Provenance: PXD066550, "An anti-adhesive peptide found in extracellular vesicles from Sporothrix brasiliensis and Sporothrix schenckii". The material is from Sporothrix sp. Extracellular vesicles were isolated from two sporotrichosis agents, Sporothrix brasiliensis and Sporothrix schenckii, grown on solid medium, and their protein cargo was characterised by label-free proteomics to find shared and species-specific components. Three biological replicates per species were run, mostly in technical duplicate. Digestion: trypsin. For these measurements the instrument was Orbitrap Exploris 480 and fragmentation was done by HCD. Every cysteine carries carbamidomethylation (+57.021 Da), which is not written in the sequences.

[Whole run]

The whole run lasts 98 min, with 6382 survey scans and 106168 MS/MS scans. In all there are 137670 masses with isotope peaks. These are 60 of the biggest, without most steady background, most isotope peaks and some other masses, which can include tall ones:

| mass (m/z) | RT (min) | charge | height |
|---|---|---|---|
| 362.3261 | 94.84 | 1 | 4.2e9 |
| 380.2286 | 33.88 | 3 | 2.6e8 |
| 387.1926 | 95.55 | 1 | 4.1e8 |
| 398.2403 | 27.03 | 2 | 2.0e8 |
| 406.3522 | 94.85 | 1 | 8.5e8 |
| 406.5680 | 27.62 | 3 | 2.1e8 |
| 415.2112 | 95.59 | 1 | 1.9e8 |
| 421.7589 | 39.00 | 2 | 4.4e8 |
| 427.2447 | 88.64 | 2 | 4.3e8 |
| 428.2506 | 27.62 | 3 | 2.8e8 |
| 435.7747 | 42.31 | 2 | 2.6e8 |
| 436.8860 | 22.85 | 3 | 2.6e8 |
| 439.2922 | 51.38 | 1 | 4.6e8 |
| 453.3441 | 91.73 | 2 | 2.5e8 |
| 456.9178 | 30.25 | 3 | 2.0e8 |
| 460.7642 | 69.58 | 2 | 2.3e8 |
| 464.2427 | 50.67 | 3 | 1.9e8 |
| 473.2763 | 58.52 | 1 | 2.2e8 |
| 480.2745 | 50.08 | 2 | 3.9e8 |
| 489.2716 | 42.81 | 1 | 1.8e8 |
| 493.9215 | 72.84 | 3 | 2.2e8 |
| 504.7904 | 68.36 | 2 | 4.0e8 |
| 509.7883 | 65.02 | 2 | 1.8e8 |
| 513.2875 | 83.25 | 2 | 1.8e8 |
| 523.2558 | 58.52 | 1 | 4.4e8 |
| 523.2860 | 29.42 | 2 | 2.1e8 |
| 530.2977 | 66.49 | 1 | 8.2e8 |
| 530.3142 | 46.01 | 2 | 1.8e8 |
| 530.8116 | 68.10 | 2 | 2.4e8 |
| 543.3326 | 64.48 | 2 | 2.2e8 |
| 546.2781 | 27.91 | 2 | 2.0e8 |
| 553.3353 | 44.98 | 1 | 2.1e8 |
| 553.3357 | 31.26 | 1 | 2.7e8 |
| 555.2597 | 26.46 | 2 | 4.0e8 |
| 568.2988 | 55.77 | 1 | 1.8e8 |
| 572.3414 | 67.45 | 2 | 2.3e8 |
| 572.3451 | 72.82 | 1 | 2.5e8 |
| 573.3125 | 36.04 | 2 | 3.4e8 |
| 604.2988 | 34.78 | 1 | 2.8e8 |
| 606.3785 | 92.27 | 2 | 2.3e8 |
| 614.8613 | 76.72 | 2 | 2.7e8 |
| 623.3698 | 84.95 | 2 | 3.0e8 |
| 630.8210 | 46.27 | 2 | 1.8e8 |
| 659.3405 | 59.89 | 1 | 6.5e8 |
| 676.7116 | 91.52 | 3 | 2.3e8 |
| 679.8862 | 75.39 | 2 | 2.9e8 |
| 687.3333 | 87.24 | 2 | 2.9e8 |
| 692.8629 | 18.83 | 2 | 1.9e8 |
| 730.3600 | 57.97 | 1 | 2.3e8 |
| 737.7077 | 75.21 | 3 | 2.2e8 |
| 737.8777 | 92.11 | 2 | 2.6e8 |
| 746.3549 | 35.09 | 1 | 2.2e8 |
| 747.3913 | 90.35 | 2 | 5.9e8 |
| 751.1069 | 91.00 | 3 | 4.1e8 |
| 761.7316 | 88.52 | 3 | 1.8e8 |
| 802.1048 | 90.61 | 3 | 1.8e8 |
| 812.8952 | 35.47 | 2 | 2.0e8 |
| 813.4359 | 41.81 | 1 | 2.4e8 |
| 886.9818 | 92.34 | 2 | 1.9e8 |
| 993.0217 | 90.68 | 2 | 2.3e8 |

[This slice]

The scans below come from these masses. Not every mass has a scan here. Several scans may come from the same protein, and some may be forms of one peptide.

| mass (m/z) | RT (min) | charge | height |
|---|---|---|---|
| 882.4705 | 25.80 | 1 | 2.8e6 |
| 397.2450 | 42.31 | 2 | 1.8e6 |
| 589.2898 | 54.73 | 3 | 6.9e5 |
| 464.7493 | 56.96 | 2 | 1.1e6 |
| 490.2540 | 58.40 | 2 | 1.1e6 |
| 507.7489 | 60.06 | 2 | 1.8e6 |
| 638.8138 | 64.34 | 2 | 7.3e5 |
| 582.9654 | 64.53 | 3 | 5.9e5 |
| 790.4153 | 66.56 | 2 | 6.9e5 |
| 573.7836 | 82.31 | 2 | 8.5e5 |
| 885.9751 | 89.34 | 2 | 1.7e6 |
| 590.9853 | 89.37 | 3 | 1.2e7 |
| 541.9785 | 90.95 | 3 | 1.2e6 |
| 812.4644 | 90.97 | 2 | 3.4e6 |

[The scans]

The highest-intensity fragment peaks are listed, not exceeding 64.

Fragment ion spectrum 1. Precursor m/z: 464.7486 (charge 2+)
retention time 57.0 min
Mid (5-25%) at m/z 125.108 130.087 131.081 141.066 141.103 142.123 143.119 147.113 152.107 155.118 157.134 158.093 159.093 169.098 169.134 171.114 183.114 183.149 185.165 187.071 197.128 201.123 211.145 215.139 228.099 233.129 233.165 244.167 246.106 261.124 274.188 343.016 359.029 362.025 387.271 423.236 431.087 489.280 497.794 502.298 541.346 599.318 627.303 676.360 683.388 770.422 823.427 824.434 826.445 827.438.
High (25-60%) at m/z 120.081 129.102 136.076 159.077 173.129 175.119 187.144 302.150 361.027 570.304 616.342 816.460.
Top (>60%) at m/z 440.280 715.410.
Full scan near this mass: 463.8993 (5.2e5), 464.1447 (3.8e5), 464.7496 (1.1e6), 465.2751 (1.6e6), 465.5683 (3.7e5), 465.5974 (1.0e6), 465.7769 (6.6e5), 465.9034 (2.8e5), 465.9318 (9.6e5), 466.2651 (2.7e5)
First choice: TGSIFFTR
Confidence: 0.99
Other contenders: none in contention
From: Protein SSH4 (ssh4, A0ABP0E5M9, Sporothrix epigloea)
Peak labels:
* 570.304 = y4+
* 175.119 = y1+
* 120.081 = immonium F
* 159.077 = b2+
* 423.236 = y3+
* 770.422 = y6+
* 827.438 = y7+
* 141.066 = b2-H2O+
* 683.388 = y5+
* 131.081 = a2+
* 246.106 = b3+
* 228.099 = b3-H2O+
* 158.093 = y1-NH3+

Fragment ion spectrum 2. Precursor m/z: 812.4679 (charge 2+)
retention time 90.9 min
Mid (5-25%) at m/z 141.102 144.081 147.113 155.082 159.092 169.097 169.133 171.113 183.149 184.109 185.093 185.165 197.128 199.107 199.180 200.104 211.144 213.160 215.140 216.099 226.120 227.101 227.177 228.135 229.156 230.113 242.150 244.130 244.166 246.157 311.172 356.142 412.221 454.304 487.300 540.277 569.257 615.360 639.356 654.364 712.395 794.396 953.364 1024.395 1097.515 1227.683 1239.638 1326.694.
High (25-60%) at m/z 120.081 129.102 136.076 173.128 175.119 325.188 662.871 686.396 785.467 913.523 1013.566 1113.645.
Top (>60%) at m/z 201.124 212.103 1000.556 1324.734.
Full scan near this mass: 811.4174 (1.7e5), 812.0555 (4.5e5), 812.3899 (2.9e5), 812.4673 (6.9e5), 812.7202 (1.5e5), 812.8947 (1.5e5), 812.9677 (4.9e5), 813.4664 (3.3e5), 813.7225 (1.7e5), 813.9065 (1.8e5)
First choice: TVVPNLSQVAQQLAR
Confidence: 0.99
Other contenders: none in contention
From: Eukaryotic translation initiation factor 5 (TIF5, A0ABP0DS98, Sporothrix epigloea)
Peak labels:
* 1324.734 = y12+
* 201.124 = b2+
* 1000.556 = y9+
* 212.103 = int(PN)
* 173.128 = a2+
* 686.396 = y6+
* 662.871 = y12++
* 175.119 = y1+
* 325.188 = int(PNL)
* 785.467 = y7+
* 913.523 = y8+
* 1113.645 = y10+
* 1227.683 = y11+
* 242.150 = int(QL)
* 200.104 = int(AQ)
* 654.364 = y12-NH3++
* 540.277 = int(PNLSQ)
* 197.128 = int(VP)
* 228.135 = int(NL)
* 169.133 = int(VP-CO)
* 615.360 = y5+
* 311.172 = int(VPN)
* 412.221 = int(PNLS)
* 171.113 = int(VA)
* 184.109 = int(PN-CO)
* 216.099 = int(SQ)
* 487.300 = y4+
* 246.157 = y2+

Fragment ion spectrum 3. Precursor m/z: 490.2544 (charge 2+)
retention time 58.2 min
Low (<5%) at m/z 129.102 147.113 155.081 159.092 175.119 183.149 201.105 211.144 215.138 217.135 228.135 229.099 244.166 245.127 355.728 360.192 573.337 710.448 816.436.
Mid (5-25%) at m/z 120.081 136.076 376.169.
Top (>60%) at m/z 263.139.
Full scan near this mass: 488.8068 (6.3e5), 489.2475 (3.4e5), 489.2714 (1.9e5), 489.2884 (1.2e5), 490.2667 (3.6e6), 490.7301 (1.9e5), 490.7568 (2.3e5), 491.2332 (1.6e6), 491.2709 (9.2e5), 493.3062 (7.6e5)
First choice: YGWSTLPR
Confidence: 0.70
Other contenders: none in contention
From: Large ribosomal subunit protein uL3m (SEUCBS140593_001216, A0ABP0AWC2, Sporothrix eucalyptigena), if the peptide is right
Peak labels:
* 136.076 = immonium Y
* 159.092 = immonium W
* 573.337 = y5+
* 175.119 = y1+
* 816.436 = y7+

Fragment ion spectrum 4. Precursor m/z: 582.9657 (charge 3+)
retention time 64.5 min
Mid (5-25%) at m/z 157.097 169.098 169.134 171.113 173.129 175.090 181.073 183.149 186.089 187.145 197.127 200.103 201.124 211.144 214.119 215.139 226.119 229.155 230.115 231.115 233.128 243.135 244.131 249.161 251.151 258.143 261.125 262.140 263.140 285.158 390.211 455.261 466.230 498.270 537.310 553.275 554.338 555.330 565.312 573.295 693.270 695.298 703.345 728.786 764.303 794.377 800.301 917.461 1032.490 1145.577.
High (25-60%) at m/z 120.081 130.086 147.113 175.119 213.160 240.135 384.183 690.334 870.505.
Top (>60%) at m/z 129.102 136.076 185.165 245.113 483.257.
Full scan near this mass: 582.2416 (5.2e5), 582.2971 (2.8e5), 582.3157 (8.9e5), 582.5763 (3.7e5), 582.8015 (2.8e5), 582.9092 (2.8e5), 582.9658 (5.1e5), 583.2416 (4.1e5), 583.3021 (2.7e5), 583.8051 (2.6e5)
First choice: VLEPYLDNIHYSQR
Confidence: 0.99
Other contenders: none in contention
From: Cyclin-dependent kinases regulatory subunit (ERO1_2, A0ABP0D1R4, Sporothrix eucalyptigena)
Peak labels:
* 136.076 = immonium Y
* 185.165 = a2+
* 213.160 = b2+
* 690.334 = y5+
* 175.119 = y1+
* 553.275 = y4+
* 573.295 = y9++
* 1032.490 = y8+
* 703.345 = y11++
* 1145.577 = y9+
* 917.461 = y7+
* 390.211 = y3+

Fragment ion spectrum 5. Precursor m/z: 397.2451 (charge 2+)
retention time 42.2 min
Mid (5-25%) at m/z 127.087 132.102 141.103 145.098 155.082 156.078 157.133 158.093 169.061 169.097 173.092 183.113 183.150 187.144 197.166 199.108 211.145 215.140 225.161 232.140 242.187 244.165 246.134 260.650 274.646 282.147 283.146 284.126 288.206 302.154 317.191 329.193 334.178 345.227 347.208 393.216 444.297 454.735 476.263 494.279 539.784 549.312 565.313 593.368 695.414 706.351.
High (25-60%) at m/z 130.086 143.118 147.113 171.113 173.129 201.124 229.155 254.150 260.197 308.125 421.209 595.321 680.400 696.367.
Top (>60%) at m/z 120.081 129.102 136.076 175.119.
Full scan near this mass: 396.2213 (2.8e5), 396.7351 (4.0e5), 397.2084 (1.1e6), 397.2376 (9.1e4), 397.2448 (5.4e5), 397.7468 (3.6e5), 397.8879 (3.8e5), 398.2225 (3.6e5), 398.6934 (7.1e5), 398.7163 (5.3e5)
First choice: LSGYIIK
Confidence: 0.98
Other contenders: none in contention
From: Eukaryotic translation initiation factor 5 (TIF5, A0ABP0DS98, Sporothrix epigloea)
Peak labels:
* 129.102 = y1-H2O+
* 136.076 = immonium Y
* 680.400 = y6+
* 308.125 = int(SGY)
* 147.113 = y1+
* 260.197 = y2+
* 201.124 = b2+
* 173.129 = a2+
* 421.209 = b4+
* 130.086 = y1-NH3+
* 593.368 = y5+
* 334.178 = int(GYI)
* 393.216 = a4+
* 242.187 = y2-H2O+
* 183.113 = b2-H2O+

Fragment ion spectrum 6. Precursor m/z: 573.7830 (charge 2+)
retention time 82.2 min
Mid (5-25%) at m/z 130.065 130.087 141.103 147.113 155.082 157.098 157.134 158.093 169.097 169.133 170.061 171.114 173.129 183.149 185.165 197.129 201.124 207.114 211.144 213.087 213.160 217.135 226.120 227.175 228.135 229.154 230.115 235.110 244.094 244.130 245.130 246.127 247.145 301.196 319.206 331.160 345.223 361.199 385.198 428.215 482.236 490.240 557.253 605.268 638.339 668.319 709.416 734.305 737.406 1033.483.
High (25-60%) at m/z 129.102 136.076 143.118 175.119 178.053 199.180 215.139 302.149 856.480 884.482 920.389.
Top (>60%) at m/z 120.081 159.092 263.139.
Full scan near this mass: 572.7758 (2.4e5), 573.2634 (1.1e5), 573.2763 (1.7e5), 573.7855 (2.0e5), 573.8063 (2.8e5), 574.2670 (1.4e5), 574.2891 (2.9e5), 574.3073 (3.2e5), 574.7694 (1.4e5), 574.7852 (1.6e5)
First choice: LLWEDEWR
Confidence: 0.99
Other contenders: none in contention
From: Cyclin-dependent kinases regulatory subunit (ERO1_2, A0ABP0D1R4, Sporothrix eucalyptigena)
Peak labels:
* 159.092 = immonium W
* 199.180 = a2+
* 175.119 = y1+
* 920.389 = y6+
* 734.305 = y5+
* 605.268 = y4+
* 490.240 = y3+
* 227.175 = b2+
* 361.199 = y2+
* 158.093 = y1-NH3+

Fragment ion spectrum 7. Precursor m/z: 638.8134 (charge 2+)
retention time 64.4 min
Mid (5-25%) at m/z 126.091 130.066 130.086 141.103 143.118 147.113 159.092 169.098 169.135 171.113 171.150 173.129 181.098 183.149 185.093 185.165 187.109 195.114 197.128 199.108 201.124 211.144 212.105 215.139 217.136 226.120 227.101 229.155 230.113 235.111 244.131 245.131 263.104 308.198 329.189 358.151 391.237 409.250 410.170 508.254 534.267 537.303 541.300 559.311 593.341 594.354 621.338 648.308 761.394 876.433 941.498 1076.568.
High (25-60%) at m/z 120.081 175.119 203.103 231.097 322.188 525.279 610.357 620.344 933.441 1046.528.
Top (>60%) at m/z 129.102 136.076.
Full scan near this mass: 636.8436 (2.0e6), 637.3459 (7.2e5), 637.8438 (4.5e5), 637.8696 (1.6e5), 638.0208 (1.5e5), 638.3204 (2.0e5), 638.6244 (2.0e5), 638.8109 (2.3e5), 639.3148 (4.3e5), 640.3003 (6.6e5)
First choice: TELGDLNPDFR
Confidence: 0.99
Other contenders: none in contention
From: High-affinity nicotinic acid transporter (TNA1, A0ABP0BXR7, Sporothrix eucalyptigena)
Peak labels:
* 231.097 = b2+
* 203.103 = a2+
* 322.188 = y2+
* 120.081 = immonium F
* 933.441 = y8+
* 1046.528 = y9+
* 175.119 = y1+
* 761.394 = y6+
* 534.267 = y4+
* 648.308 = y5+

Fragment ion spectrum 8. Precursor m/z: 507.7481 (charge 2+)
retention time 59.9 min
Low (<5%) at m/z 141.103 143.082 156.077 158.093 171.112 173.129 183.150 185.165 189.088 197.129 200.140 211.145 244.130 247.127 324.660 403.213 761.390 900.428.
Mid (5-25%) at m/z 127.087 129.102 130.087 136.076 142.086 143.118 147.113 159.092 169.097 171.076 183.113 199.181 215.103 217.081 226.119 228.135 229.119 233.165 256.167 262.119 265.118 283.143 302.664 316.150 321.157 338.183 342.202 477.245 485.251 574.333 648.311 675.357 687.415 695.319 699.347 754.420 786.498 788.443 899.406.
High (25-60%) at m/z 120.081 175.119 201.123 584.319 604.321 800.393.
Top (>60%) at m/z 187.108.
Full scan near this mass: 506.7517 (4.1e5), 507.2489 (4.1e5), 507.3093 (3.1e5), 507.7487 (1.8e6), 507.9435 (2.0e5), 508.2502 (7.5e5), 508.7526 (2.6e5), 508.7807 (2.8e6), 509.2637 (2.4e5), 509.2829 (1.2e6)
First choice: DVTDVFYR
Confidence: 0.99
Other contenders: none in contention
From: Eukaryotic translation initiation factor 5 (TIF5, A0ABP0DS98, Sporothrix epigloea)
Peak labels:
* 187.108 = a2+
* 800.393 = y6+
* 120.081 = immonium F
* 175.119 = y1+
* 201.123 = int(VT)
* 584.319 = y4+
* 136.076 = immonium Y
* 215.103 = b2+
* 699.347 = y5+
* 485.251 = y3+
* 217.081 = int(TD)
* 183.113 = int(VT-H2O)
* 321.157 = y2-NH3+
* 316.150 = b3+
* 338.183 = y2+
* 173.129 = int(VT-CO)
* 189.088 = int(TD-CO)
* 158.093 = y1-NH3+

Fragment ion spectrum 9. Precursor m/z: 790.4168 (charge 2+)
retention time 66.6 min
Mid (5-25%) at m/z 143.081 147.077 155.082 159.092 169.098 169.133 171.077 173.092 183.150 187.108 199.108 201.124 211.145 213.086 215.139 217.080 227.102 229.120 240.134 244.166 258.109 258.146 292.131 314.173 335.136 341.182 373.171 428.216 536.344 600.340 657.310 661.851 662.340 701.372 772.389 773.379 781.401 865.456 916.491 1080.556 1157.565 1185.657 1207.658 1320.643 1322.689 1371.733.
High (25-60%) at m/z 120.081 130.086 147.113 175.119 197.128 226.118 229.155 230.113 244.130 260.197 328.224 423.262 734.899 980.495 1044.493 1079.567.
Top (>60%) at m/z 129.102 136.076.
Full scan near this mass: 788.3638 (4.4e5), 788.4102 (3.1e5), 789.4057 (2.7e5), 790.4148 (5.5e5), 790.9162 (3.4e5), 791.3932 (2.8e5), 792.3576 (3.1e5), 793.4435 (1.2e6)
First choice: GSIDKVDDVDIYLK
Confidence: 0.99
Other contenders: none in contention
From: Eukaryotic translation initiation factor 5 (TIF5, A0ABP0DS98, Sporothrix epigloea)
Peak labels:
* 129.102 = y1-H2O+
* 136.076 = immonium Y
* 147.113 = y1+
* 1044.493 = b10+
* 1079.567 = y9+
* 980.495 = y8+
* 260.197 = y2+
* 423.262 = y3+
* 130.086 = y1-NH3+
* 240.134 = b3-H2O+
* 600.340 = b6+
* 1157.565 = b11+
* 1322.689 = y11+
* 536.344 = y4+
* 373.171 = b4+
* 1207.658 = y10+
* 781.401 = precursor-H2O++
* 661.851 = y11++
* 1320.643 = b12+
* 258.146 = b3+
* 865.456 = y7+

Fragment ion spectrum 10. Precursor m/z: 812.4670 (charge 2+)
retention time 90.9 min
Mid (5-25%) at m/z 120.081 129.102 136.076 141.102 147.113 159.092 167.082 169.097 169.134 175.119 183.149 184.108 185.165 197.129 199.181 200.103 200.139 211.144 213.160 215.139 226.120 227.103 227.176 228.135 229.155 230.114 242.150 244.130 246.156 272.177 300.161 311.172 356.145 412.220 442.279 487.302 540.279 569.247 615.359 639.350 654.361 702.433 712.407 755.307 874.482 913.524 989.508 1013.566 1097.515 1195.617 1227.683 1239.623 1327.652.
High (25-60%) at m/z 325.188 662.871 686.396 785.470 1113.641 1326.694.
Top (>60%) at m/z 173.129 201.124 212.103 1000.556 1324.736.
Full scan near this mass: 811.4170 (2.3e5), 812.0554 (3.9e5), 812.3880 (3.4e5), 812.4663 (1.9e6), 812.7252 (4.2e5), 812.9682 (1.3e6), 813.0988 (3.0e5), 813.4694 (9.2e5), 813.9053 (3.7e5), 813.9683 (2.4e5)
Same precursor as scan 2 and at about the same time. Recurring here: scan 2's y6+, y7+, y8+, y9+, y10+, y11+, y12+ and y12++.
First choice: TVVPNLSQVAQQLAR
Confidence: 0.99
Other contenders: none in contention
From: Eukaryotic translation initiation factor 5 (TIF5, A0ABP0DS98, Sporothrix epigloea)
Peak labels:
* 201.124 = b2+
* 1324.736 = y12+
* 212.103 = int(PN)
* 1000.556 = y9+
* 173.129 = a2+
* 686.396 = y6+
* 662.871 = y12++
* 325.188 = int(PNL)
* 1113.641 = y10+
* 785.470 = y7+
* 913.524 = y8+
* 175.119 = y1+
* 1227.683 = y11+
* 654.361 = y12-NH3++
* 615.359 = y5+
* 242.150 = int(QL)
* 412.220 = int(PNLS)
* 639.350 = int(PNLSQV)
* 712.407 = y13++
* 246.156 = y2+
* 200.103 = int(AQ)
* 540.279 = int(PNLSQ)
* 487.302 = y4+
* 169.134 = int(VP-CO)
* 184.108 = int(PN-CO)
* 311.172 = int(VPN)
* 228.135 = int(NL)
* 200.139 = int(NL-CO)
* 197.129 = int(VP)

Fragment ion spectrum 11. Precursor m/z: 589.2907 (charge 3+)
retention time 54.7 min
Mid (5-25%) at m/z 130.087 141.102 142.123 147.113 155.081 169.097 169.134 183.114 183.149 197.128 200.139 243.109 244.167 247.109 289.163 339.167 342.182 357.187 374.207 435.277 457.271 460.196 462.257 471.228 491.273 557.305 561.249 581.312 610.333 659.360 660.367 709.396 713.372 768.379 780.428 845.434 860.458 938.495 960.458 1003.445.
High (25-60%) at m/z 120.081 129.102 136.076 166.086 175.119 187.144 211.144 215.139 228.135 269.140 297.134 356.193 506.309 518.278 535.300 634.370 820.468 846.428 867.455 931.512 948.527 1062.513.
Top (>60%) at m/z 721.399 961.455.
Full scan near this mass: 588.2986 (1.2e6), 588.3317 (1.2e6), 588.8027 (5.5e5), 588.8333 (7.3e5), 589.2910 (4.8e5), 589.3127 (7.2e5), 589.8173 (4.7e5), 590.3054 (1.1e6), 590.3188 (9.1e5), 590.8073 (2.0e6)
First choice: IGRPGEYDDEQAFLR
Confidence: 0.80
Other contenders: IGRPGEYDDEQAFIR (confidence 0.05)
Leucine and isoleucine cannot be told apart here.
From: Protein SSH4 (ssh4, A0ABP0E5M9, Sporothrix epigloea)
Peak labels under the best match:
* 136.076 = immonium Y
* 175.119 = y1+
* 634.370 = y5+
* 506.309 = y4+
* 120.081 = immonium F
* 610.333 = b6+
* 1003.445 = b9+
* 435.277 = y3+

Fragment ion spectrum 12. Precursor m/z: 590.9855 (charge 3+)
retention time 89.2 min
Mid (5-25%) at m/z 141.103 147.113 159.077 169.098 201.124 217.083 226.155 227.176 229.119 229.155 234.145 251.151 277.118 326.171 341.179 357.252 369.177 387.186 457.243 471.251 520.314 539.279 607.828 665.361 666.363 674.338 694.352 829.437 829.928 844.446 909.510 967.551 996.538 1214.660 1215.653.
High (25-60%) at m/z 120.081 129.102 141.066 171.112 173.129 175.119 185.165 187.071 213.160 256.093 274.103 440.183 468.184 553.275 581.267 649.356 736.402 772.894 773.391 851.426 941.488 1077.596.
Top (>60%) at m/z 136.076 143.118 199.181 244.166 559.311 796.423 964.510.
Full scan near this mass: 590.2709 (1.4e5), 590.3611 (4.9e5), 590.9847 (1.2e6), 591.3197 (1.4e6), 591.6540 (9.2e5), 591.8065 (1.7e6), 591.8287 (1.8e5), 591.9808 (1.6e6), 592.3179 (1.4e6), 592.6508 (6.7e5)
First choice: IIDNTHLLDATEIFR
Confidence: 0.99
Other contenders: none in contention
From: COPII-coated vesicle protein (ERV14, A0ABP0CF72, Sporothrix eucalyptigena)
Peak labels:
* 199.181 = a2+
* 964.510 = y8+
* 1077.596 = y9+
* 120.081 = immonium F
* 773.391 = y13++ isotope
* 851.426 = y7+
* 736.402 = y6+
* 175.119 = y1+
* 772.894 = y13++
* 468.184 = int(DNTH)
* 649.356 = y11-H2O++
* 607.828 = y10++
* 694.352 = b6+
* 666.363 = a6+
* 227.176 = b2+
* 829.437 = y14++
* 539.279 = b5-H2O+
* 1215.653 = y10+ isotope
* 1214.660 = y10+
* 665.361 = y5+

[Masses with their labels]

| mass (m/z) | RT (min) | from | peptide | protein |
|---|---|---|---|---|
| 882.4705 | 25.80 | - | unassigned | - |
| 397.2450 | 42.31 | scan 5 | LSGYIIK | TIF5 |
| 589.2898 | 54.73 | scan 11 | IGRPGEYDDEQAFLR (I or L uncertain) | ssh4 |
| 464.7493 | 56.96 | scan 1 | TGSIFFTR | ssh4 |
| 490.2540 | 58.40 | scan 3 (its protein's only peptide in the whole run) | YGWSTLPR (uncertain) | Large ribosomal subunit protein uL3m (A0ABP0AWC2), if the peptide is right (rests on one peptide) |
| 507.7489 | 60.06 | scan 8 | DVTDVFYR | TIF5 |
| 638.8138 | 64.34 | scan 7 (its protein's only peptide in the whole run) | TELGDLNPDFR | TNA1 (rests on one peptide) |
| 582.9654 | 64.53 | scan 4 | VLEPYLDNIHYSQR | Cyclin-dependent kinases regulatory subunit (A0ABP0D1R4) |
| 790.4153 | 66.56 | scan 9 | GSIDKVDDVDIYLK | TIF5 |
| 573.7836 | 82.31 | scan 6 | LLWEDEWR | Cyclin-dependent kinases regulatory subunit (A0ABP0D1R4) |
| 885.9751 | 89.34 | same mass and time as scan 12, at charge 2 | IIDNTHLLDATEIFR | ERV14 |
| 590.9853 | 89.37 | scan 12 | IIDNTHLLDATEIFR | ERV14 |
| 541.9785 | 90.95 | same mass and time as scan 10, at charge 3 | TVVPNLSQVAQQLAR | TIF5 |
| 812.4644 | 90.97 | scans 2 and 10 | TVVPNLSQVAQQLAR | TIF5 |

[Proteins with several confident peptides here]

- Scans 1 and 11: 2 peptides of Protein SSH4 (ssh4, A0ABP0E5M9, Sporothrix epigloea). These scans cover residues 49-63 and 230-237 of its 493 residues.
- Scans 2, 5, 8, 9 and 10: 4 peptides of Eukaryotic translation initiation factor 5 (TIF5, A0ABP0DS98, Sporothrix epigloea). These scans cover residues 9-16, 35-49, 136-142 and 281-294 of its 430 residues.
- Scans 4 and 6: 2 peptides of Cyclin-dependent kinases regulatory subunit (ERO1_2, A0ABP0D1R4, Sporothrix eucalyptigena). These scans cover residues 31-44 and 79-86 of its 112 residues.